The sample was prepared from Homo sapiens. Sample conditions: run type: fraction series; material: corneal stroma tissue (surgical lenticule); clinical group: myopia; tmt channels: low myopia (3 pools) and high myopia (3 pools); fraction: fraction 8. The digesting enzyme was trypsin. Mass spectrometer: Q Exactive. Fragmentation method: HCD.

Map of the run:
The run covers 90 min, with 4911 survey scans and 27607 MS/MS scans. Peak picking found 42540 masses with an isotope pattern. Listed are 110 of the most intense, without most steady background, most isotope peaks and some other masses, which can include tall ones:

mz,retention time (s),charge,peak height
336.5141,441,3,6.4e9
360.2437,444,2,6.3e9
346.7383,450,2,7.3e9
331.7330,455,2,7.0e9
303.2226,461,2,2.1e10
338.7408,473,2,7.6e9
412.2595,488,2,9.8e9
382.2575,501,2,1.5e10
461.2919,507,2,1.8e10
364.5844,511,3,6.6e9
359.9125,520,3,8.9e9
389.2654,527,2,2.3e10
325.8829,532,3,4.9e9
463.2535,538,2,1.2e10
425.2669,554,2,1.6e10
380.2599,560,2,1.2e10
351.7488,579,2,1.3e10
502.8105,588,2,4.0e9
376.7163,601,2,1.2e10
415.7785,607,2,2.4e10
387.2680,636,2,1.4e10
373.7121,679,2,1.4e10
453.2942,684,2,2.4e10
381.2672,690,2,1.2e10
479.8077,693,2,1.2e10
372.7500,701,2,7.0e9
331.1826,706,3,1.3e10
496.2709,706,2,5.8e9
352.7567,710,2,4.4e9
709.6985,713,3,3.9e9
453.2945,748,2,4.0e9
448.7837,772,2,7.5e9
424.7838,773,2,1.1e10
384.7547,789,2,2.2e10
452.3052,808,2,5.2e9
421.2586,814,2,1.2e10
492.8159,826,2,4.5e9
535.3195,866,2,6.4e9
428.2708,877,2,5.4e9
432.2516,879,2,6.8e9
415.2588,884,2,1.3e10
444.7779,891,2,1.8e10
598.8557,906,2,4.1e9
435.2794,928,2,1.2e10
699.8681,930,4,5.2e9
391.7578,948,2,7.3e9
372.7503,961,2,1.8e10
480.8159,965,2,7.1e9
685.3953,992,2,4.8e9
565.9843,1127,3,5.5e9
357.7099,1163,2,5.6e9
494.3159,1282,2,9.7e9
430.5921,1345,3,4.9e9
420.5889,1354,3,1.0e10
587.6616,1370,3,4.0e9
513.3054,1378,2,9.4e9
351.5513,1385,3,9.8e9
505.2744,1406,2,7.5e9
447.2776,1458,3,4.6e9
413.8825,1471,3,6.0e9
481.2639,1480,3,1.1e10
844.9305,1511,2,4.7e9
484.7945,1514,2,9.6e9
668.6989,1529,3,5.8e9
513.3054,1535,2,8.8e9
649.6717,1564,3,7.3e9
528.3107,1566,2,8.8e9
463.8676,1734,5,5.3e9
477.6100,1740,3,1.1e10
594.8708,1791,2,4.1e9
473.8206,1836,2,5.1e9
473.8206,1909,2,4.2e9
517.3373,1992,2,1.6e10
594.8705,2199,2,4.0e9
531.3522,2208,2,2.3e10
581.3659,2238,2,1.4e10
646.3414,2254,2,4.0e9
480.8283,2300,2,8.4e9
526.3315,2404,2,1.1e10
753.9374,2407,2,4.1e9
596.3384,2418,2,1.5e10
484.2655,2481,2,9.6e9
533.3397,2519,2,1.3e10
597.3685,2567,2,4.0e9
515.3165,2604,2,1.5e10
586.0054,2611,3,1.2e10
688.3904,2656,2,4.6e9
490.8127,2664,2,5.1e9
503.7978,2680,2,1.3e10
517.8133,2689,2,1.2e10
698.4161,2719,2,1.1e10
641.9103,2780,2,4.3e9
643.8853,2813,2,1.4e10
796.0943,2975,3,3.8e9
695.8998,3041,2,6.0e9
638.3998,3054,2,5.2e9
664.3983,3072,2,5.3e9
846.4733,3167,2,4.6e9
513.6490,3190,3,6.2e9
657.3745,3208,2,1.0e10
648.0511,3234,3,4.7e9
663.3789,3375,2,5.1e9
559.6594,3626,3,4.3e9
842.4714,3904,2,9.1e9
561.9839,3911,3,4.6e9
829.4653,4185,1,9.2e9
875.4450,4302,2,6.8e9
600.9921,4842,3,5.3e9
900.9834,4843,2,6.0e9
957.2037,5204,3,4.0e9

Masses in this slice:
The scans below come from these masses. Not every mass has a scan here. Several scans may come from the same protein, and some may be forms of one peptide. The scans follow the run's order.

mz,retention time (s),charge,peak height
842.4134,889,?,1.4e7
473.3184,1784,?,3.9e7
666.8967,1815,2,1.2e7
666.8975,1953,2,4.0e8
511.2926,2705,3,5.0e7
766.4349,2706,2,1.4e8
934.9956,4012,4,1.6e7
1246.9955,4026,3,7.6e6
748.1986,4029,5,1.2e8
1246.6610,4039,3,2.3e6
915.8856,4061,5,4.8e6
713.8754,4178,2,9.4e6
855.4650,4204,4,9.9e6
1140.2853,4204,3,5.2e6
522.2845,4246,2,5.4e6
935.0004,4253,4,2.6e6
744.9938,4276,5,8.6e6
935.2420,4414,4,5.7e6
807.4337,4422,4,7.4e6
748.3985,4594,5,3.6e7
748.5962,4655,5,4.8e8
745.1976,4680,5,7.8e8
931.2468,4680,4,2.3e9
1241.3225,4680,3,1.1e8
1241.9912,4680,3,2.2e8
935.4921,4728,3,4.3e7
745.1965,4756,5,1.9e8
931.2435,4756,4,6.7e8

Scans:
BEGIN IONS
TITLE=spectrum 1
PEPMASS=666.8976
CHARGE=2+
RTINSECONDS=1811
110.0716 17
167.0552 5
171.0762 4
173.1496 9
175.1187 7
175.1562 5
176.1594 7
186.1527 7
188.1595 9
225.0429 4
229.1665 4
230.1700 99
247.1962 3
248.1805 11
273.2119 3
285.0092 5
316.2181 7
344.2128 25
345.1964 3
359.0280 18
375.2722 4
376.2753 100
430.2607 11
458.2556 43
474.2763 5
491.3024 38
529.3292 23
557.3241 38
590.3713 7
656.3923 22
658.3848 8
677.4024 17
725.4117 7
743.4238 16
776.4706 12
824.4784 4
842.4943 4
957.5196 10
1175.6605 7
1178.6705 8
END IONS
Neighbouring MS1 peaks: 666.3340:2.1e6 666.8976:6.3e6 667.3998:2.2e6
Proposed peptides:
- [TMT6plex]-NNVVSVN[Deamidated]K[TMT6plex], probability 99%
Protein: Transforming growth factor-beta-induced protein ig-h3 (TGFBI, Q15582)
Assignments:
| m/z | ion |
|---|---|
| 230.17 | cleaved tag |
| 316.22 | a1 |
| 344.21 | b1 |
| 376.28 | y1 |
| 430.26 | a2 |
| 458.26 | b2 |
| 474.28 | y2-NH3 |
| 491.30 | y2 |
| 529.33 | a3 |
| 557.32 | b3 |
| 590.37 | y3 |
| 656.39 | b4 |
| 658.38 | precursor-NH3²⁺ |
| 677.40 | y4 |
| 725.41 | b5-H2O |
| 743.42 | b5 |
| 776.47 | y5 |
| 824.48 | b6-H2O |
| 842.49 | b6 |
| 957.52 | b7 |

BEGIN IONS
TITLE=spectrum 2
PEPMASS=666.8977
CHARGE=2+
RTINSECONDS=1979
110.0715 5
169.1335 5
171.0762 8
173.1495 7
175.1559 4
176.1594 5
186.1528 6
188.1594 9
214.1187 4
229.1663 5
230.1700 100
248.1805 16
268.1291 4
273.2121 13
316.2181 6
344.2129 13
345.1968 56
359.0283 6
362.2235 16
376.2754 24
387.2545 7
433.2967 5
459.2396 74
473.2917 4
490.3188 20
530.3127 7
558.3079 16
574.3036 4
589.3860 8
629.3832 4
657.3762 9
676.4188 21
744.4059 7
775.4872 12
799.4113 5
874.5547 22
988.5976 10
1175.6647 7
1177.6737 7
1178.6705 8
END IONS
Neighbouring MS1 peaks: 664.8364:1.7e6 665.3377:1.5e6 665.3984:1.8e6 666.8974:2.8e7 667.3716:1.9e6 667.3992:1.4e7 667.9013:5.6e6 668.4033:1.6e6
Proposed peptides:
- [TMT6plex]-N[Deamidated]NVVSVNK[TMT6plex], probability 80%
- [TMT6plex]-NN[Deamidated]VVSVNK[TMT6plex], probability 20%
Same sequence; the site is what is uncertain.
Protein: Transforming growth factor-beta-induced protein ig-h3 (TGFBI, Q15582)
Assignments for the first candidate:
| m/z | ion |
|---|---|
| 214.12 | internal NV |
| 230.17 | cleaved tag |
| 345.20 | b1 |
| 376.28 | y1 |
| 459.24 | b2 |
| 473.29 | y2-NH3 |
| 490.32 | y2 |
| 530.31 | a3 |
| 558.31 | b3 |
| 589.39 | y3 |
| 629.38 | a4 |
| 657.38 | b4 |
| 676.42 | y4 |
| 744.41 | b5 |
| 775.49 | y5 |
| 874.55 | y6 |
| 988.60 | y7 |

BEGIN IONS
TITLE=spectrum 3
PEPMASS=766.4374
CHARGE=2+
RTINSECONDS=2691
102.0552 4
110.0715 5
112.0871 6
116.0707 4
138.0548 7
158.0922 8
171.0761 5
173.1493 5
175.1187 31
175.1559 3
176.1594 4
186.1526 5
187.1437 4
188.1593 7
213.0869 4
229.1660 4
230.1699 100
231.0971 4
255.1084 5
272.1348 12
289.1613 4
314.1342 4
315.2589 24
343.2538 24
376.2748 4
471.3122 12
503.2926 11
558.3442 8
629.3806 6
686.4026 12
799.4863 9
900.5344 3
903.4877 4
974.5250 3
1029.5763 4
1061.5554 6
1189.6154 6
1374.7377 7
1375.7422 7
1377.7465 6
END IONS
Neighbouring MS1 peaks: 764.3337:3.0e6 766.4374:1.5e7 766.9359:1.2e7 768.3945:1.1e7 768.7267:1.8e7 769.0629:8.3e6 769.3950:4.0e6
Proposed peptides:
- [TMT6plex]-IQSAGLTETLNR, probability 99%
Protein: Transforming growth factor-beta-induced protein ig-h3 (TGFBI, Q15582)
Assignments:
| m/z | ion |
|---|---|
| 102.06 | imm(E) |
| 112.09 | imm(R-NH3) |
| 158.09 | y1-NH3 |
| 175.12 | y1 |
| 213.09 | internal TE-H2O |
| 230.17 | cleaved tag |
| 231.10 | internal TE |
| 272.13 | y2-NH3 |
| 289.16 | y2 |
| 315.26 | a1 |
| 343.25 | b1 |
| 471.31 | b2 |
| 503.29 | y4 |
| 558.34 | b3 |
| 629.38 | b4 |
| 686.40 | b5 |
| 799.49 | b6 |
| 900.53 | b7 |
| 903.49 | y8 |
| 974.53 | y9 |
| 1029.58 | b8 |
| 1061.56 | y10 |
| 1189.62 | y11 |

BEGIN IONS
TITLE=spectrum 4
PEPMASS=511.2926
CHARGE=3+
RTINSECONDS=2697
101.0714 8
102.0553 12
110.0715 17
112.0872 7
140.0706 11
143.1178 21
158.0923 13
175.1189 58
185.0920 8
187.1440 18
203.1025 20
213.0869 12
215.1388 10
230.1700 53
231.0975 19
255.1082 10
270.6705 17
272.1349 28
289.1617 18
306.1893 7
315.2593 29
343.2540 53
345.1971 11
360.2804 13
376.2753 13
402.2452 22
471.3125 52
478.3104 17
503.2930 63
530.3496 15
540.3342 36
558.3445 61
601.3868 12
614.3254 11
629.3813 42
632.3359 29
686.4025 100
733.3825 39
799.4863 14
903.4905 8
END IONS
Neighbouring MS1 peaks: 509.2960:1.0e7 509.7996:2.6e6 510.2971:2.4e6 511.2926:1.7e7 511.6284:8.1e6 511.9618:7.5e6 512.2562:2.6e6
The same neutral mass as scan 3, at another charge and at about the same time. Shared peaks include that scan's b3, b4, b5, b6, y1, y2, y4 and y8.
Proposed peptides:
- [TMT6plex]-IQSAGLTETLNR, probability 99%
Protein: Transforming growth factor-beta-induced protein ig-h3 (TGFBI, Q15582)
Assignments:
| m/z | ion |
|---|---|
| 101.07 | imm(Q) |
| 102.06 | imm(E) |
| 112.09 | imm(R-NH3) |
| 158.09 | y1-NH3 |
| 175.12 | y1 |
| 187.14 | internal LT-CO |
| 203.10 | internal TE-CO |
| 213.09 | internal TE-H2O |
| 215.14 | internal LT |
| 230.17 | cleaved tag |
| 231.10 | internal TE |
| 272.13 | y2-NH3 |
| 289.16 | y2 |
| 315.26 | a1 |
| 343.25 | b1 |
| 402.25 | y3 |
| 471.31 | b2 |
| 503.29 | y4 |
| 530.35 | a3 |
| 540.33 | b3-H2O |
| 558.34 | b3 |
| 601.39 | a4 |
| 614.33 | y5-H2O |
| 629.38 | b4 |
| 632.34 | y5 |
| 686.40 | b5 |
| 733.38 | y6 |
| 799.49 | b6 |
| 903.49 | y8 |

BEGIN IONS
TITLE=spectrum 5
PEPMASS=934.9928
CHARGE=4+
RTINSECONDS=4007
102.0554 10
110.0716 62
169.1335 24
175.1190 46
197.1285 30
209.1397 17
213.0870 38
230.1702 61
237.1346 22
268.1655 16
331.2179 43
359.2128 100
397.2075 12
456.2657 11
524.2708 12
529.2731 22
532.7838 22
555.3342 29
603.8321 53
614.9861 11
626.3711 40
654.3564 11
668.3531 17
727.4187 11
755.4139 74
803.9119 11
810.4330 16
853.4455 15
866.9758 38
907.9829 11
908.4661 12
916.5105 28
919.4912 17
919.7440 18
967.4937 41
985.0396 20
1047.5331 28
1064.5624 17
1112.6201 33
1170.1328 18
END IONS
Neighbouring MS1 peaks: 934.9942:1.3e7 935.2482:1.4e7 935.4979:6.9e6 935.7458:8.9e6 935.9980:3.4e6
Proposed peptides:
- [TMT6plex]-EPVAEPDIM[Oxidation]ATNGVVHVITNVLQPPANRPQER, probability 90%
Protein: Transforming growth factor-beta-induced protein ig-h3 (TGFBI, Q15582)
Assignments:
| m/z | ion |
|---|---|
| 102.06 | imm(E) |
| 110.07 | imm(H) |
| 169.13 | internal PV-CO |
| 175.12 | y1 |
| 197.13 | internal PV |
| 209.14 | internal VH-CO |
| 213.09 | internal PD |
| 230.17 | cleaved tag |
| 237.13 | internal VH |
| 268.17 | internal PVA |
| 331.22 | a1 |
| 359.21 | b1 |
| 397.21 | internal PVAE |
| 456.27 | b2 |
| 524.27 | y9-NH3²⁺ |
| 529.27 | y4 |
| 532.78 | y9²⁺ |
| 555.33 | b3 |
| 626.37 | b4 |
| 668.35 | y5-NH3 |
| 727.42 | a5 |
| 755.41 | b5 |
| 810.43 | y14²⁺ |
| 866.98 | y15²⁺ |
| 916.51 | y16²⁺ |
| 967.49 | b7 |
| 985.04 | y17²⁺ |
| 1047.53 | y9-NH3 |
| 1064.56 | y9 |
| 1112.62 | y20²⁺ |

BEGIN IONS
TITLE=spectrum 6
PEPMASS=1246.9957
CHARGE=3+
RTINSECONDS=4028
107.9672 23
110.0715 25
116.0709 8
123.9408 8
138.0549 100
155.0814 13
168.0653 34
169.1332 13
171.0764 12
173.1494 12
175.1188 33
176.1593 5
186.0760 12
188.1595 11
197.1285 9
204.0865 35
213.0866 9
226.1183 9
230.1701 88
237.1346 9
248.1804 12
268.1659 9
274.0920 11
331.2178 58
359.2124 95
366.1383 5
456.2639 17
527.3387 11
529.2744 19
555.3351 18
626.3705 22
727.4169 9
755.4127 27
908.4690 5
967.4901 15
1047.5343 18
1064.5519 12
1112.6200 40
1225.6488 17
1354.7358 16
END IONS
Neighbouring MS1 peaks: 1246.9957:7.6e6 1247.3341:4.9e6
Proposed peptides:
- [TMT6plex]-EPVAEPDIM[Oxidation]ATNGVVHVITNVLQPPANRPQER picked at isotope +2, probability 40%
- [TMT6plex]-EPVAEPDIM[Oxidation]ATN[Deamidated]GVVHVITNVLQPPANRPQER picked at isotope +1, probability 25%
- [TMT6plex]-EPVAEP[Oxidation]DIMATNGVVHVITNVLQPPANRPQER picked at isotope +2, probability 10%
- [TMT6plex]-EPVAEPDIMATNGVVHVITNVLQPP[Oxidation]ANRPQER picked at isotope +2, probability 10%
- something else, probability 15%
Protein: Transforming growth factor-beta-induced protein ig-h3 (TGFBI, Q15582)
Assignments for the first candidate:
| m/z | ion |
|---|---|
| 110.07 | imm(H) |
| 169.13 | internal PV-CO |
| 175.12 | y1 |
| 197.13 | internal PV |
| 213.09 | internal PD |
| 226.12 | internal QP |
| 230.17 | cleaved tag |
| 237.13 | internal VH |
| 268.17 | internal PVA |
| 331.22 | a1 |
| 359.21 | b1 |
| 456.26 | b2 |
| 527.34 | a3 |
| 529.27 | y4 |
| 555.34 | b3 |
| 626.37 | b4 |
| 727.42 | a5 |
| 755.41 | b5 |
| 967.49 | b7 |
| 1047.53 | y9-NH3 |
| 1064.55 | y9 |
| 1112.62 | y20²⁺ |

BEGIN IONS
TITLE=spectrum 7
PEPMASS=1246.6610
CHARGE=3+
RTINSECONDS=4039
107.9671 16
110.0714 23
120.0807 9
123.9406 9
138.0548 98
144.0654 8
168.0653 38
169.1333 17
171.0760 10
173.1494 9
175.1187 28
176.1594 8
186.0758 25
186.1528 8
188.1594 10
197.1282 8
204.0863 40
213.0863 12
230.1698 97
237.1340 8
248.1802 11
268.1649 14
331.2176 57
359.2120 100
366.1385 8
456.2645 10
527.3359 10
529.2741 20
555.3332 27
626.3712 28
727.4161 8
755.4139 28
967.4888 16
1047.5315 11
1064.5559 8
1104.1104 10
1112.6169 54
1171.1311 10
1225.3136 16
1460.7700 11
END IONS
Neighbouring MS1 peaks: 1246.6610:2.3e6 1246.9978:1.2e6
Proposed peptides:
- [TMT6plex]-EPVAEPDIM[Oxidation]ATNGVVHVITNVLQPPANRPQER picked at isotope +1, probability 40%
- [TMT6plex]-EPVAEPDIM[Oxidation]ATN[Deamidated]GVVHVITNVLQPPANRPQER, probability 30%
- [TMT6plex]-EPVAEP[Oxidation]DIMATNGVVHVITNVLQPPANRPQER picked at isotope +1, probability 10%
- something else, probability 20%
Protein: Transforming growth factor-beta-induced protein ig-h3 (TGFBI, Q15582), if the peptide is right
Assignments for the first candidate:
| m/z | ion |
|---|---|
| 110.07 | imm(H) |
| 169.13 | internal PV-CO |
| 175.12 | y1 |
| 197.13 | internal PV |
| 213.09 | internal PD |
| 230.17 | cleaved tag |
| 237.13 | internal VH |
| 268.16 | internal PVA |
| 331.22 | a1 |
| 359.21 | b1 |
| 456.26 | b2 |
| 527.34 | a3 |
| 529.27 | y4 |
| 555.33 | b3 |
| 626.37 | b4 |
| 727.42 | a5 |
| 755.41 | b5 |
| 967.49 | b7 |
| 1047.53 | y9-NH3 |
| 1064.56 | y9 |
| 1104.11 | y20-NH3²⁺ |
| 1112.62 | y20²⁺ |
| 1460.77 | b26-H2O²⁺ |

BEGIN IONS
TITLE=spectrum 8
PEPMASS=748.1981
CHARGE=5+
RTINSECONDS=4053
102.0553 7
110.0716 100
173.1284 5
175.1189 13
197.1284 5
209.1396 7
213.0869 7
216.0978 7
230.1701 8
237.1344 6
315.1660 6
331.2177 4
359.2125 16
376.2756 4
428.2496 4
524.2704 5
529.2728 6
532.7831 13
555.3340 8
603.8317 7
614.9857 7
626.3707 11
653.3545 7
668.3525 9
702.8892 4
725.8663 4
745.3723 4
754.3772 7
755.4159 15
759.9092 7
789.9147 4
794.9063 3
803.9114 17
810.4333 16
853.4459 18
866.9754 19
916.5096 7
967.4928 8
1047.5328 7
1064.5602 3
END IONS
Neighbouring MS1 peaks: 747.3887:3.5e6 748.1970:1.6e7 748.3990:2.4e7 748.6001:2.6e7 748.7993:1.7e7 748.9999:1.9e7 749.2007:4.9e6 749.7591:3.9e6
The same neutral mass as scan 5, in a different charge state. Recurring here: that scan's b7, y1, y4, y9, y9²⁺, y14²⁺, y15²⁺ and y16²⁺.
Proposed peptides:
- [TMT6plex]-EPVAEPDIM[Oxidation]ATNGVVHVITNVLQPPANRPQER, probability 90%
Protein: Transforming growth factor-beta-induced protein ig-h3 (TGFBI, Q15582)
Assignments:
| m/z | ion |
|---|---|
| 102.06 | imm(E) |
| 110.07 | imm(H) |
| 175.12 | y1 |
| 197.13 | internal PV |
| 209.14 | internal VH-CO |
| 213.09 | internal PD |
| 216.10 | internal TN |
| 230.17 | cleaved tag |
| 237.13 | internal VH |
| 315.17 | internal TNV |
| 331.22 | a1 |
| 359.21 | b1 |
| 428.25 | internal VITN |
| 524.27 | y9-NH3²⁺ |
| 529.27 | y4 |
| 532.78 | y9²⁺ |
| 555.33 | b3 |
| 626.37 | b4 |
| 653.35 | y11²⁺ |
| 668.35 | y5-NH3 |
| 702.89 | y12²⁺ |
| 755.42 | b5 |
| 759.91 | y13²⁺ |
| 810.43 | y14²⁺ |
| 866.98 | y15²⁺ |
| 916.51 | y16²⁺ |
| 967.49 | b7 |
| 1047.53 | y9-NH3 |
| 1064.56 | y9 |

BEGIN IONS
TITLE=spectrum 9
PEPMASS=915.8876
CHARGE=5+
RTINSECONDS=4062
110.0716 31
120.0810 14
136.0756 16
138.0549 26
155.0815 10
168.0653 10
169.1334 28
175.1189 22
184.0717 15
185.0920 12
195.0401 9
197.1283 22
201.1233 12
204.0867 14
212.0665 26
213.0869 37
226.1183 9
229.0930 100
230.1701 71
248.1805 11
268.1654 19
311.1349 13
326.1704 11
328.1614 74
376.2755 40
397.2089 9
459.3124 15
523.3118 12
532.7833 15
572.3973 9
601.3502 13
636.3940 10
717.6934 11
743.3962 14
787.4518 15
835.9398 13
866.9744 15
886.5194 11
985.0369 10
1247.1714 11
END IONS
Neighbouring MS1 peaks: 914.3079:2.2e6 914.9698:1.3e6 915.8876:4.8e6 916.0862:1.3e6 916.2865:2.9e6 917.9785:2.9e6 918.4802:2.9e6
Against scan 8, the neutral mass is about 838.45 Da heavier. The peaks in common include scan 8's y1, y9²⁺ and y15²⁺.
Proposed peptides:
- NNVVSVNK[TMT6plex]EPVAEPDIMATNGVVHVITNVLQPPANRPQER, probability 60%
- something else, probability 40%
Protein: Transforming growth factor-beta-induced protein ig-h3 (TGFBI, Q15582), if the peptide is right
Assignments:
| m/z | ion |
|---|---|
| 110.07 | imm(H) |
| 175.12 | y1 |
| 212.07 | b2-NH3 |
| 229.09 | b2 |
| 230.17 | cleaved tag |
| 268.17 | internal PVA |
| 311.13 | b3-NH3 |
| 326.17 | internal EPV |
| 328.16 | b3 |
| 397.21 | internal EPVA |
| 532.78 | y9²⁺ |
| 601.35 | internal NK[TMT6plex]E |
| 866.97 | y15²⁺ |
| 985.04 | y17²⁺ |
| 1247.17 | y23-NH3²⁺ |

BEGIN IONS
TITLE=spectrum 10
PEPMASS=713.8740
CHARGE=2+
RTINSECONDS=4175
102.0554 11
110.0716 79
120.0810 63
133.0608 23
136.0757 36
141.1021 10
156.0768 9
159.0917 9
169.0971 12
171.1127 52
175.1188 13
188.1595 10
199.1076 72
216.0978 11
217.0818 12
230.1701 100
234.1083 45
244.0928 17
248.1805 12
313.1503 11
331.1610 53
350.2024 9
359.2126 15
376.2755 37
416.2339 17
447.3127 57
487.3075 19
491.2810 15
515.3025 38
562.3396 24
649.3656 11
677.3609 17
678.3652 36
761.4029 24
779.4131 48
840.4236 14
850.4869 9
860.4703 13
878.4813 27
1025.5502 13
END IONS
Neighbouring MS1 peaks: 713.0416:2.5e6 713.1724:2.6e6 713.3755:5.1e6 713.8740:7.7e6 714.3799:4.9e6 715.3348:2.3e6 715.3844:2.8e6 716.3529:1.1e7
Proposed peptides:
- [TMT6plex]-EGVYTVFAPTN, probability 99%
Protein: Transforming growth factor-beta-induced protein ig-h3 (TGFBI, Q15582)
Assignments:
| m/z | ion |
|---|---|
| 102.06 | imm(E) |
| 120.08 | imm(F) |
| 133.06 | y1 |
| 136.08 | imm(Y) |
| 141.10 | internal AP-CO |
| 169.10 | internal AP |
| 171.11 | internal PT-CO |
| 199.11 | internal PT |
| 216.10 | y2-H2O |
| 217.08 | y2-NH3 |
| 230.17 | cleaved tag |
| 234.11 | y2 |
| 313.15 | y3-H2O |
| 331.16 | y3 |
| 359.21 | b1 |
| 416.23 | b2 |
| 487.31 | a3 |
| 515.30 | b3 |
| 678.37 | b4 |
| 761.40 | b5-H2O |
| 779.41 | b5 |
| 850.49 | a6 |
| 860.47 | b6-H2O |
| 878.48 | b6 |
| 1025.55 | b7 |

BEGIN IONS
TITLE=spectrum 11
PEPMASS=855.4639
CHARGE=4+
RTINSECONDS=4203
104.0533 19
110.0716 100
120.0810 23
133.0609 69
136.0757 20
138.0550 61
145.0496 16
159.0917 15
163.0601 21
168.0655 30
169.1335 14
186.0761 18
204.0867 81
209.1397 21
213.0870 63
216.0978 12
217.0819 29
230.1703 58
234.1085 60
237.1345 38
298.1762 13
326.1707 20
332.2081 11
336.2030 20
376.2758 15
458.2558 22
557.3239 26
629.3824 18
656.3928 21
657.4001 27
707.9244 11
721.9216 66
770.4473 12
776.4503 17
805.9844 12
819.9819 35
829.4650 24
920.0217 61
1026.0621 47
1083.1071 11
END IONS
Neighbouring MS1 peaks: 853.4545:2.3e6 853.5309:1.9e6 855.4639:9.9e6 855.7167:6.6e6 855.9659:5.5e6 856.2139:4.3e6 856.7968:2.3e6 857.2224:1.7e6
Against scan 1, the neutral mass is about 2086.05 Da heavier. Shared peaks include that scan's b2, b3 and b4.
Proposed peptides:
- [TMT6plex]-NNVVSVNK[TMT6plex]EPVAEPDIMATNGVVHVITN, probability 90%
Protein: Transforming growth factor-beta-induced protein ig-h3 (TGFBI, Q15582)
Assignments:
| m/z | ion |
|---|---|
| 104.05 | imm(M) |
| 110.07 | imm(H) |
| 133.06 | y1 |
| 209.14 | internal VH-CO |
| 213.09 | internal PD |
| 216.10 | y2-H2O |
| 217.08 | y2-NH3 |
| 230.17 | cleaved tag |
| 234.11 | y2 |
| 237.13 | internal VH |
| 326.17 | internal EPV |
| 336.20 | internal VVH |
| 458.26 | b2 |
| 557.32 | b3 |
| 656.39 | b4 |
| 657.40 | b8²⁺ |
| 721.92 | b9²⁺ |
| 770.45 | b10²⁺ |
| 819.98 | b11²⁺ |
| 920.02 | b13²⁺ |
| 1026.06 | b15²⁺ |

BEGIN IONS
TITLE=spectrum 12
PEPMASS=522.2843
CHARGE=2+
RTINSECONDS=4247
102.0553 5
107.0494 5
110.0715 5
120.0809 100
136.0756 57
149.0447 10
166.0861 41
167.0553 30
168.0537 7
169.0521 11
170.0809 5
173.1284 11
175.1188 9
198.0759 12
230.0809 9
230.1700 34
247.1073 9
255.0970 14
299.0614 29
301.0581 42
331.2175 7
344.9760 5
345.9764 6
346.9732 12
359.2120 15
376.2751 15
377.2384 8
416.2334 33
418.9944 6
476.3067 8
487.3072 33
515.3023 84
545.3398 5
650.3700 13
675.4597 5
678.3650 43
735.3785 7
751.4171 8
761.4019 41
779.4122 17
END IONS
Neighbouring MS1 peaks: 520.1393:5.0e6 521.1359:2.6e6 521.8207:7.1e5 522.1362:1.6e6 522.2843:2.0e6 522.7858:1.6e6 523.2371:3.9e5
Relative to scan 10, the neutral mass is about 383.18 Da lighter. Recurring here: scan 10's b1, b2, b3, b4 and b5.
Proposed peptides:
- [TMT6plex]-EGVYTVF, probability 99%
Protein: Transforming growth factor-beta-induced protein ig-h3 (TGFBI, Q15582)
Assignments:
| m/z | ion |
|---|---|
| 102.06 | imm(E) |
| 120.08 | imm(F) |
| 136.08 | imm(Y) |
| 166.09 | y1 |
| 230.17 | cleaved tag |
| 331.22 | a1 |
| 359.21 | b1 |
| 416.23 | b2 |
| 487.31 | a3 |
| 515.30 | b3 |
| 650.37 | a4 |
| 678.37 | b4 |
| 751.42 | a5 |
| 761.40 | b5-H2O |
| 779.41 | b5 |

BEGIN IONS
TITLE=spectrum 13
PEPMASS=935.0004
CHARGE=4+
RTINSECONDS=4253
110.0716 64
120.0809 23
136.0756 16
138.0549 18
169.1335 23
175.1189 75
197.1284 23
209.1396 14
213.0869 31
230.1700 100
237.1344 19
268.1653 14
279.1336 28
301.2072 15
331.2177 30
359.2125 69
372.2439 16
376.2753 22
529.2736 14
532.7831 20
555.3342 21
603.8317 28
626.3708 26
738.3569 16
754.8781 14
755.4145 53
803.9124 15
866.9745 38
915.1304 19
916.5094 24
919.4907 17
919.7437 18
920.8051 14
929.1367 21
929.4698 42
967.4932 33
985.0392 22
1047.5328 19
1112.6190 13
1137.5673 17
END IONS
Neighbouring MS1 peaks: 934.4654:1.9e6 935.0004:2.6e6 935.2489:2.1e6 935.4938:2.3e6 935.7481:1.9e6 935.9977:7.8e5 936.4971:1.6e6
The same neutral mass as scan 8, in a different charge state, but 3 min later. The peaks in common include that scan's b4, b5, b7, y1, y4, y9²⁺, y15²⁺ and y16²⁺.
Proposed peptides:
- [TMT6plex]-EPVAEPDIM[Oxidation]ATNGVVHVITNVLQPPANRPQER, probability 90%
Protein: Transforming growth factor-beta-induced protein ig-h3 (TGFBI, Q15582)
Assignments:
| m/z | ion |
|---|---|
| 110.07 | imm(H) |
| 169.13 | internal PV-CO |
| 175.12 | y1 |
| 197.13 | internal PV |
| 209.14 | internal VH-CO |
| 213.09 | internal PD |
| 230.17 | cleaved tag |
| 237.13 | internal VH |
| 268.17 | internal PVA |
| 331.22 | a1 |
| 359.21 | b1 |
| 529.27 | y4 |
| 532.78 | y9²⁺ |
| 555.33 | b3 |
| 626.37 | b4 |
| 755.41 | b5 |
| 866.97 | y15²⁺ |
| 916.51 | y16²⁺ |
| 967.49 | b7 |
| 985.04 | y17²⁺ |
| 1047.53 | y9-NH3 |
| 1112.62 | y20²⁺ |

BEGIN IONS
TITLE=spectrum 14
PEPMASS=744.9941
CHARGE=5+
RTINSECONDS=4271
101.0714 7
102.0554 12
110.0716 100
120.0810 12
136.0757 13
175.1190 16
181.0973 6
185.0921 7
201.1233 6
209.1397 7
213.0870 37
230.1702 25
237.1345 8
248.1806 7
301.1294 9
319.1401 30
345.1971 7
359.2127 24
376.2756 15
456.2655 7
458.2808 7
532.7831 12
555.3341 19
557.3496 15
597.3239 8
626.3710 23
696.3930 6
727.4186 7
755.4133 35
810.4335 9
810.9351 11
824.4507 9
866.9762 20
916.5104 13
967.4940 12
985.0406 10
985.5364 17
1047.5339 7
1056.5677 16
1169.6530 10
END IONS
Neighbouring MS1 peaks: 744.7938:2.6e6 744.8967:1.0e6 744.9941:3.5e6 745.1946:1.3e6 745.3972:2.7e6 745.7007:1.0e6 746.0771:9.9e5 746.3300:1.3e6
Against scan 5, this peptide measures about 16.01 Da lighter. The peaks in common include that scan's b5, b7, y1, y9²⁺, y14²⁺, y15²⁺, y16²⁺ and y17²⁺.
Proposed peptides:
- [TMT6plex]-EPVAEPDIMATNGVVHVITNVLQPPANRPQER, probability 90%
Protein: Transforming growth factor-beta-induced protein ig-h3 (TGFBI, Q15582)
Assignments:
| m/z | ion |
|---|---|
| 101.07 | imm(Q) |
| 102.06 | imm(E) |
| 110.07 | imm(H) |
| 175.12 | y1 |
| 185.09 | internal PD-CO |
| 209.14 | internal VH-CO |
| 213.09 | internal PD |
| 230.17 | cleaved tag |
| 237.13 | internal VH |
| 359.21 | b1 |
| 456.27 | b2 |
| 532.78 | y9²⁺ |
| 555.33 | b3 |
| 626.37 | b4 |
| 727.42 | a5 |
| 755.41 | b5 |
| 810.43 | y14²⁺ |
| 810.94 | y14²⁺ 13C |
| 866.98 | y15²⁺ |
| 916.51 | y16²⁺ |
| 967.49 | b7 |
| 985.04 | y17²⁺ |
| 985.54 | y17²⁺ 13C |
| 1047.53 | y9-NH3 |

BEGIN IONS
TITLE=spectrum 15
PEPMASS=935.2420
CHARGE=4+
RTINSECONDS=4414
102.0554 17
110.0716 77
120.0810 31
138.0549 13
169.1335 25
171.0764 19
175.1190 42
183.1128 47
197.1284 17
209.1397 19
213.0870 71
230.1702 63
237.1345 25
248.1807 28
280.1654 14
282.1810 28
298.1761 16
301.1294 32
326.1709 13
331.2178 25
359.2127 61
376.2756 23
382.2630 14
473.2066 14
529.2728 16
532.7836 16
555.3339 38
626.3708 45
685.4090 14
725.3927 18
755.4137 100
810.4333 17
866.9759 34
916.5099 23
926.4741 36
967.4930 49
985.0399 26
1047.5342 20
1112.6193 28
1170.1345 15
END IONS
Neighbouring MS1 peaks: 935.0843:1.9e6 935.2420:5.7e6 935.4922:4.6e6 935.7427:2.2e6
Relative to scan 13, the neutral mass is about 0.97 Da heavier. The peaks in common include scan 13's b7, y1, y4, y9²⁺, y15²⁺, y16²⁺, y17²⁺ and y20²⁺.
Proposed peptides:
- [TMT6plex]-EPVAEPDIM[Oxidation]ATN[Deamidated]GVVHVITNVLQPPANRPQER, probability 65%
- [TMT6plex]-EPVAEP[Oxidation]DIMATN[Deamidated]GVVHVITNVLQPPANRPQER, probability 25%
- something else, probability 10%
Same sequence; the site is what is uncertain.
Protein: Transforming growth factor-beta-induced protein ig-h3 (TGFBI, Q15582)
Assignments for the first candidate:
| m/z | ion |
|---|---|
| 102.06 | imm(E) |
| 110.07 | imm(H) |
| 169.13 | internal PV-CO |
| 175.12 | y1 |
| 197.13 | internal PV |
| 209.14 | internal VH-CO |
| 213.09 | internal PD |
| 230.17 | cleaved tag |
| 237.13 | internal VH |
| 326.17 | internal PDI |
| 331.22 | a1 |
| 359.21 | b1 |
| 473.21 | internal PDIM[Oxidation] |
| 529.27 | y4 |
| 532.78 | y9²⁺ |
| 555.33 | b3 |
| 626.37 | b4 |
| 755.41 | b5 |
| 810.43 | y14²⁺ |
| 866.98 | y15²⁺ |
| 916.51 | y16²⁺ |
| 967.49 | b7 |
| 985.04 | y17²⁺ |
| 1047.53 | y9-NH3 |
| 1112.62 | y20²⁺ |
| 1170.13 | y21²⁺ |

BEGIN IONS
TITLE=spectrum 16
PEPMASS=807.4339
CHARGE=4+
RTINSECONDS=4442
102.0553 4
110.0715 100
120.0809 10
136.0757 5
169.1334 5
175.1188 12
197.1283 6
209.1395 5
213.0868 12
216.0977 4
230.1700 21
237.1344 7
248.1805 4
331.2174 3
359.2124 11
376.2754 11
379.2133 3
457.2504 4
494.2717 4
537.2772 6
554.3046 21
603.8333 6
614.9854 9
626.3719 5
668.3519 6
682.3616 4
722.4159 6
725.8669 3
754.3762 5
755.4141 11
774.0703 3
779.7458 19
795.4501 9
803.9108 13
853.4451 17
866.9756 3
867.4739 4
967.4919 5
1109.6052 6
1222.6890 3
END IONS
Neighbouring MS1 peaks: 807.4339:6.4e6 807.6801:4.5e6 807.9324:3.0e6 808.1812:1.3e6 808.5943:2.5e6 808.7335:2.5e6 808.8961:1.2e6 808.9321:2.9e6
Against scan 5, the neutral mass is about 510.24 Da lighter. Recurring here: scan 5's b1, b4, b5, b7 and y1.
Proposed peptides:
- [TMT6plex]-EPVAEPDIM[Oxidation]ATNGVVHVITNVLQPPANR, probability 80%
- [TMT6plex]-EPVAEPDIMATNGVVH[Oxidation]VITNVLQPPANR, probability 10%
Same sequence; the site is what is uncertain.
Protein: Transforming growth factor-beta-induced protein ig-h3 (TGFBI, Q15582)
Assignments for the first candidate:
| m/z | ion |
|---|---|
| 102.06 | imm(E) |
| 110.07 | imm(H) |
| 169.13 | internal PV-CO |
| 175.12 | y1 |
| 197.13 | internal PV |
| 209.14 | internal VH-CO |
| 213.09 | internal PD |
| 216.10 | internal TN |
| 230.17 | cleaved tag |
| 237.13 | internal VH |
| 331.22 | a1 |
| 359.21 | b1 |
| 457.25 | y4 |
| 537.28 | y5-NH3 |
| 554.30 | y5 |
| 626.37 | b4 |
| 682.36 | y6 |
| 755.41 | b5 |
| 795.45 | y7 |
| 967.49 | b7 |
| 1109.61 | y10 |
| 1222.69 | y11 |

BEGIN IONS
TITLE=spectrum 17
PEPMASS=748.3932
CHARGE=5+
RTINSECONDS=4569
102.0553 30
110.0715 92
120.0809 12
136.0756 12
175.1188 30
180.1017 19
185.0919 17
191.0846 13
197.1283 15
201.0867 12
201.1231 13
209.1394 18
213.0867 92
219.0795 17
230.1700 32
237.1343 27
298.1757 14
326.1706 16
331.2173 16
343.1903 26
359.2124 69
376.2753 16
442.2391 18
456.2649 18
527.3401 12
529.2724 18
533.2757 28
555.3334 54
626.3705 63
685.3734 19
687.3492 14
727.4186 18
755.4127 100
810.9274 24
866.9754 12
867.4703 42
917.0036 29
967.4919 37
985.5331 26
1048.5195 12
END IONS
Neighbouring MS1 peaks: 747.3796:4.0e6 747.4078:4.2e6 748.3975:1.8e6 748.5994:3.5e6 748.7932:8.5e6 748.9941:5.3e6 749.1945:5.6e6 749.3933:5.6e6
Compared with scan 13, this peptide measures about 0.96 Da heavier. Shared peaks include that scan's b1, b3, b4, b5, b7, y1 and y4. Shifted by that mass, divided by the ion's charge: that scan's y15²⁺ to 867.47, y16²⁺ to 917.00, y17²⁺ to 985.53.
Proposed peptides:
- [TMT6plex]-EPVAEPDIM[Oxidation]ATNGVVHVITNVLQPPAN[Deamidated]RPQER, probability 85%
- something else, probability 15%
Protein: Transforming growth factor-beta-induced protein ig-h3 (TGFBI, Q15582)
Assignments:
| m/z | ion |
|---|---|
| 102.06 | imm(E) |
| 110.07 | imm(H) |
| 175.12 | y1 |
| 185.09 | internal PD-CO |
| 191.08 | internal M[Oxidation]A-CO |
| 197.13 | internal PV |
| 201.09 | internal AE |
| 209.14 | internal VH-CO |
| 213.09 | internal PD |
| 219.08 | internal M[Oxidation]A |
| 230.17 | cleaved tag |
| 237.13 | internal VH |
| 326.17 | internal PDI |
| 331.22 | a1 |
| 343.19 | y5²⁺ |
| 359.21 | b1 |
| 456.26 | b2 |
| 527.34 | a3 |
| 529.27 | y4 |
| 533.28 | y9²⁺ |
| 555.33 | b3 |
| 626.37 | b4 |
| 685.37 | y5 |
| 727.42 | a5 |
| 755.41 | b5 |
| 810.93 | y14²⁺ |
| 867.47 | y15²⁺ |
| 917.00 | y16²⁺ |
| 967.49 | b7 |
| 985.53 | y17²⁺ |
| 1048.52 | y9-NH3 |

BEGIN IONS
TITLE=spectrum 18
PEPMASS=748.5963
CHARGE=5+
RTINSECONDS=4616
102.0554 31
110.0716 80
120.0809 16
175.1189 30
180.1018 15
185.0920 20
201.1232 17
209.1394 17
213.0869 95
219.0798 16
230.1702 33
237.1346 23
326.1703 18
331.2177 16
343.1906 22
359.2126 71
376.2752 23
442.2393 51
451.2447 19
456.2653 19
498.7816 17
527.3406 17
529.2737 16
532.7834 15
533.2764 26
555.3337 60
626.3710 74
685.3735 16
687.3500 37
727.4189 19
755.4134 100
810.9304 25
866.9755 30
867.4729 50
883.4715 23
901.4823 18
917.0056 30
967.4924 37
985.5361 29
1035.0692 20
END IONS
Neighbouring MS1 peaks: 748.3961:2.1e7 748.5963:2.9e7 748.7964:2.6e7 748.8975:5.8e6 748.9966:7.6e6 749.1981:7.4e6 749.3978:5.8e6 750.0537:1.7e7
Against scan 17, the neutral mass is about 1.02 Da heavier. Shared peaks include that scan's y4, y5, y5²⁺, y9²⁺, y14²⁺, y15²⁺, y16²⁺ and y17²⁺.
Proposed peptides:
- [TMT6plex]-EPVAEPDIM[Oxidation]ATN[Deamidated]GVVHVITNVLQPPAN[Deamidated]RPQER, probability 90%
Protein: Transforming growth factor-beta-induced protein ig-h3 (TGFBI, Q15582)
Assignments:
| m/z | ion |
|---|---|
| 102.06 | imm(E) |
| 110.07 | imm(H) |
| 175.12 | y1 |
| 185.09 | internal PD-CO |
| 209.14 | internal VH-CO |
| 213.09 | internal PD |
| 219.08 | internal M[Oxidation]A |
| 230.17 | cleaved tag |
| 237.13 | internal VH |
| 326.17 | internal PDI |
| 331.22 | a1 |
| 343.19 | y5²⁺ |
| 359.21 | b1 |
| 456.27 | b2 |
| 527.34 | a3 |
| 529.27 | y4 |
| 533.28 | y9²⁺ |
| 555.33 | b3 |
| 626.37 | b4 |
| 685.37 | y5 |
| 727.42 | a5 |
| 755.41 | b5 |
| 810.93 | y14²⁺ |
| 867.47 | y15²⁺ |
| 917.01 | y16²⁺ |
| 967.49 | b7 |
| 985.54 | y17²⁺ |
| 1035.07 | y18²⁺ |

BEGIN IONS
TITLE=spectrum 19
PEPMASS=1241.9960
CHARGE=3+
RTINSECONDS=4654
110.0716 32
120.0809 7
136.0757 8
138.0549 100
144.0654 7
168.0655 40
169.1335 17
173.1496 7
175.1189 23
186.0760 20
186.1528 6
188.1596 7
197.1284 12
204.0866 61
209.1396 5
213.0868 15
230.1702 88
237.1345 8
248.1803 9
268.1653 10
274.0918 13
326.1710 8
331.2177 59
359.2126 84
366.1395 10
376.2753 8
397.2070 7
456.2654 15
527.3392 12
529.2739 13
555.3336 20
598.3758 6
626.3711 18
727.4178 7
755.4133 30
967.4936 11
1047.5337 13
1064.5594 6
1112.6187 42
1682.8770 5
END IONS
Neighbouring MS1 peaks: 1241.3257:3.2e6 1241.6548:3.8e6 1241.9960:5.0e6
Proposed peptides:
- [TMT6plex]-EPVAEPDIMATN[Deamidated]GVVHVITNVLQPPANRPQER picked at isotope +2, probability 70%
- [TMT6plex]-EPVAEPDIMATNGVVHVITNVLQPPANRPQER picked at isotope +3, probability 20%
The 1 Da shift has two readings: isotope or deamidation.
Protein: Transforming growth factor-beta-induced protein ig-h3 (TGFBI, Q15582)
Assignments for the first candidate:
| m/z | ion |
|---|---|
| 110.07 | imm(H) |
| 169.13 | internal PV-CO |
| 175.12 | y1 |
| 197.13 | internal PV |
| 209.14 | internal VH-CO |
| 213.09 | internal PD |
| 230.17 | cleaved tag |
| 237.13 | internal VH |
| 268.17 | internal PVA |
| 326.17 | internal PDI |
| 331.22 | a1 |
| 359.21 | b1 |
| 397.21 | internal PVAE |
| 456.27 | b2 |
| 527.34 | a3 |
| 529.27 | y4 |
| 555.33 | b3 |
| 598.38 | a4 |
| 626.37 | b4 |
| 727.42 | a5 |
| 755.41 | b5 |
| 967.49 | b7 |
| 1047.53 | y9-NH3 |
| 1064.56 | y9 |
| 1112.62 | y20²⁺ |

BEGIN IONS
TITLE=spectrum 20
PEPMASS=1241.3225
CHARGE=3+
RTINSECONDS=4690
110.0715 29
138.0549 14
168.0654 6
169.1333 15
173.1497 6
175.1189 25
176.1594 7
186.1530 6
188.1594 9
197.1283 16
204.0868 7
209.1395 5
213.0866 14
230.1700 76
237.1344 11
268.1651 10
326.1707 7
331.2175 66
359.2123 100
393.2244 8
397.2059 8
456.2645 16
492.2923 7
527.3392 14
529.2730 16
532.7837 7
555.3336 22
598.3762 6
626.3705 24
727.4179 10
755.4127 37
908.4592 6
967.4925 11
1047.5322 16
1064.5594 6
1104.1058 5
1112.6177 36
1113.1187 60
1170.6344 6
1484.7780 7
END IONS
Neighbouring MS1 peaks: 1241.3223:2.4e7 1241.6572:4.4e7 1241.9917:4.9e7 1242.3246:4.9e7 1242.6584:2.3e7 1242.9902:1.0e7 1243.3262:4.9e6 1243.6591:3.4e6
Compared with scan 14, this peptide measures about 1.01 Da heavier. The peaks in common include scan 14's b1, b2, b3, b4, b5, b7, y1 and y9²⁺.
Proposed peptides:
- [TMT6plex]-EPVAEPDIMATN[Deamidated]GVVHVITNVLQPPANRPQER, probability 85%
- something else, probability 15%
Protein: Transforming growth factor-beta-induced protein ig-h3 (TGFBI, Q15582)
Assignments:
| m/z | ion |
|---|---|
| 110.07 | imm(H) |
| 169.13 | internal PV-CO |
| 175.12 | y1 |
| 197.13 | internal PV |
| 209.14 | internal VH-CO |
| 213.09 | internal PD |
| 230.17 | cleaved tag |
| 237.13 | internal VH |
| 268.17 | internal PVA |
| 326.17 | internal PDI |
| 331.22 | a1 |
| 359.21 | b1 |
| 393.22 | internal GVVH |
| 397.21 | internal PVAE |
| 456.26 | b2 |
| 527.34 | a3 |
| 529.27 | y4 |
| 532.78 | y9²⁺ |
| 555.33 | b3 |
| 598.38 | a4 |
| 626.37 | b4 |
| 727.42 | a5 |
| 755.41 | b5 |
| 967.49 | b7 |
| 1047.53 | y9-NH3 |
| 1064.56 | y9 |
| 1104.11 | y20-NH3²⁺ |
| 1112.62 | y20²⁺ |
| 1113.12 | y20²⁺ 13C |

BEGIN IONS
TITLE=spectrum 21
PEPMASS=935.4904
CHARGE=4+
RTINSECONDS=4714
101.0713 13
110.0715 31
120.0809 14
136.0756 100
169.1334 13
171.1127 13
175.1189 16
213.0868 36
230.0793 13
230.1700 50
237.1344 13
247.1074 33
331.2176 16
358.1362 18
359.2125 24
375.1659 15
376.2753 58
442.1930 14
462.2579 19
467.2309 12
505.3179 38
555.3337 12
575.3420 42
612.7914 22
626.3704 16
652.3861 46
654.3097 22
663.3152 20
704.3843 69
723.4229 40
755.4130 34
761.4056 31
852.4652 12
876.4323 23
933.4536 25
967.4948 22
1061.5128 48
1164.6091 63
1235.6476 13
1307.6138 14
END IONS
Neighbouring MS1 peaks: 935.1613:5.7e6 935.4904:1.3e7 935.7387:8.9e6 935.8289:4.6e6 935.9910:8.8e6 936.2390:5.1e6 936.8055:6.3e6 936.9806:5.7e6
Proposed peptides:
- [TMT6plex]-EPVAEPDIM[Oxidation]ATN[Deamidated]GVVHVITNVLQPPAN[Deamidated]RPQER, probability 20%
- [TMT6plex]-EPVAEPDIM[Oxidation]ATN[Deamidated]GVVHVITNVLQPPANRPQ[Deamidated]ER, probability 15%
- something else, probability 65%
Same sequence; the site is what is uncertain.
Protein: Transforming growth factor-beta-induced protein ig-h3 (TGFBI, Q15582), if the peptide is right
Assignments for the first candidate:
| m/z | ion |
|---|---|
| 101.07 | imm(Q) |
| 110.07 | imm(H) |
| 175.12 | y1 |
| 230.17 | cleaved tag |
| 331.22 | a1 |
| 359.21 | b1 |
| 555.33 | b3 |
| 626.37 | b4 |
| 755.41 | b5 |
| 852.47 | b6 |
| 967.49 | b7 |

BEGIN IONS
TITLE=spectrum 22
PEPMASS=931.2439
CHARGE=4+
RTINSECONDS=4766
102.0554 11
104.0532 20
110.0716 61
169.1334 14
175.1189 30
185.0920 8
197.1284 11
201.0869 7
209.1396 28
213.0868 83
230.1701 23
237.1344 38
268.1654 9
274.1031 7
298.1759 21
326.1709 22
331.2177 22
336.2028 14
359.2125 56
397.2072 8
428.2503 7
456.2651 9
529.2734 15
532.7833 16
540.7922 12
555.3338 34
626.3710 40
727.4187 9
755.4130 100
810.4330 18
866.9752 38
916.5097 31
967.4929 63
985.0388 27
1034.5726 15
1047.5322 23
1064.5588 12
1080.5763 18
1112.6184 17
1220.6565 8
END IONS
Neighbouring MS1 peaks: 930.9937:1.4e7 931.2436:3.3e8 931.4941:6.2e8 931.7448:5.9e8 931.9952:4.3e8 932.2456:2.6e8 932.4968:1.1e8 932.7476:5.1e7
Same neutral mass as scan 20, in a different charge state. Recurring here: scan 20's b4, b5, b7, y1, y4, y9, y9²⁺ and y20²⁺.
Proposed peptides:
- [TMT6plex]-EPVAEPDIMATN[Deamidated]GVVHVITNVLQPPANRPQER, probability 95%
Protein: Transforming growth factor-beta-induced protein ig-h3 (TGFBI, Q15582)
Assignments:
| m/z | ion |
|---|---|
| 102.06 | imm(E) |
| 104.05 | imm(M) |
| 110.07 | imm(H) |
| 169.13 | internal PV-CO |
| 175.12 | y1 |
| 185.09 | internal PD-CO |
| 197.13 | internal PV |
| 201.09 | internal AE |
| 209.14 | internal VH-CO |
| 213.09 | internal PD |
| 230.17 | cleaved tag |
| 237.13 | internal VH |
| 268.17 | internal PVA |
| 274.10 | internal TN[Deamidated]G |
| 326.17 | internal PDI |
| 331.22 | a1 |
| 336.20 | internal VVH |
| 359.21 | b1 |
| 397.21 | internal PVAE |
| 428.25 | internal VITN |
| 456.27 | b2 |
| 529.27 | y4 |
| 532.78 | y9²⁺ |
| 555.33 | b3 |
| 626.37 | b4 |
| 727.42 | a5 |
| 755.41 | b5 |
| 810.43 | y14²⁺ |
| 866.98 | y15²⁺ |
| 916.51 | y16²⁺ |
| 967.49 | b7 |
| 985.04 | y17²⁺ |
| 1034.57 | y18²⁺ |
| 1047.53 | y9-NH3 |
| 1064.56 | y9 |
| 1080.58 | b8 |
| 1112.62 | y20²⁺ |
| 1220.66 | y22²⁺ |

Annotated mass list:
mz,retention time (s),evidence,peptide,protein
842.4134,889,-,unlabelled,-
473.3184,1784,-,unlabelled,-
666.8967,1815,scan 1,[TMT6plex]-NNVVSVN[Deamidated]K[TMT6plex],TGFBI
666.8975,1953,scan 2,[TMT6plex]-N[Deamidated]NVVSVNK[TMT6plex] (site uncertain),TGFBI
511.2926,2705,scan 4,[TMT6plex]-IQSAGLTETLNR,TGFBI
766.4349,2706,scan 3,[TMT6plex]-IQSAGLTETLNR,TGFBI
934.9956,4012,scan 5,[TMT6plex]-EPVAEPDIM[Oxidation]ATNGVVHVITNVLQPPANRPQER,TGFBI
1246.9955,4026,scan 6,[TMT6plex]-EPVAEPDIM[Oxidation]ATNGVVHVITNVLQPPANRPQER picked at isotope +2 (modification uncertain),TGFBI
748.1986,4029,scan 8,[TMT6plex]-EPVAEPDIM[Oxidation]ATNGVVHVITNVLQPPANRPQER,TGFBI
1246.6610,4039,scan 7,[TMT6plex]-EPVAEPDIM[Oxidation]ATNGVVHVITNVLQPPANRPQER picked at isotope +1 (only a guess),"TGFBI, if the peptide is right"
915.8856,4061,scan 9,NNVVSVNK[TMT6plex]EPVAEPDIMATNGVVHVITNVLQPPANRPQER (uncertain),"TGFBI, if the peptide is right"
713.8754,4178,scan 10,[TMT6plex]-EGVYTVFAPTN,TGFBI
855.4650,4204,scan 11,[TMT6plex]-NNVVSVNK[TMT6plex]EPVAEPDIMATNGVVHVITN,TGFBI
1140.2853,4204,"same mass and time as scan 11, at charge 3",[TMT6plex]-NNVVSVNK[TMT6plex]EPVAEPDIMATNGVVHVITN,TGFBI
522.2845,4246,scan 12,[TMT6plex]-EGVYTVF,TGFBI
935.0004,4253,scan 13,[TMT6plex]-EPVAEPDIM[Oxidation]ATNGVVHVITNVLQPPANRPQER,TGFBI
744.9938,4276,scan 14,[TMT6plex]-EPVAEPDIMATNGVVHVITNVLQPPANRPQER,TGFBI
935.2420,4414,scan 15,[TMT6plex]-EPVAEPDIM[Oxidation]ATN[Deamidated]GVVHVITNVLQPPANRPQER (site uncertain),TGFBI
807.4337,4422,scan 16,[TMT6plex]-EPVAEPDIM[Oxidation]ATNGVVHVITNVLQPPANR (site uncertain),TGFBI
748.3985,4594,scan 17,[TMT6plex]-EPVAEPDIM[Oxidation]ATNGVVHVITNVLQPPAN[Deamidated]RPQER,TGFBI
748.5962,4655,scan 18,[TMT6plex]-EPVAEPDIM[Oxidation]ATN[Deamidated]GVVHVITNVLQPPAN[Deamidated]RPQER,TGFBI
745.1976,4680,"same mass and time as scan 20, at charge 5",[TMT6plex]-EPVAEPDIMATN[Deamidated]GVVHVITNVLQPPANRPQER,TGFBI
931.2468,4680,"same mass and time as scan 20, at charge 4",[TMT6plex]-EPVAEPDIMATN[Deamidated]GVVHVITNVLQPPANRPQER,TGFBI
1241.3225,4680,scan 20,[TMT6plex]-EPVAEPDIMATN[Deamidated]GVVHVITNVLQPPANRPQER,TGFBI
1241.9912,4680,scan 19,[TMT6plex]-EPVAEPDIMATN[Deamidated]GVVHVITNVLQPPANRPQER picked at isotope +2 (uncertain),TGFBI
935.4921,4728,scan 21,[TMT6plex]-EPVAEPDIM[Oxidation]ATN[Deamidated]GVVHVITNVLQPPAN[Deamidated]RPQER (only a guess),"TGFBI, if the peptide is right"
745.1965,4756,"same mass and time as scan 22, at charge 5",[TMT6plex]-EPVAEPDIMATN[Deamidated]GVVHVITNVLQPPANRPQER,TGFBI
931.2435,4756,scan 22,[TMT6plex]-EPVAEPDIMATN[Deamidated]GVVHVITNVLQPPANRPQER,TGFBI

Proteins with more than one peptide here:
- Scans 1, 2, 3, 4, 5, 6, 8, 10, 11, 12, 13, 14, 15, 16, 17, 18, 19, 20 and 22: 7 peptides of Transforming growth factor-beta-induced protein ig-h3 (TGFBI, Q15582). These scans cover residues 522-544 and 603-642 of its 683 residues. Scans 7, 9 and 21 may belong here too.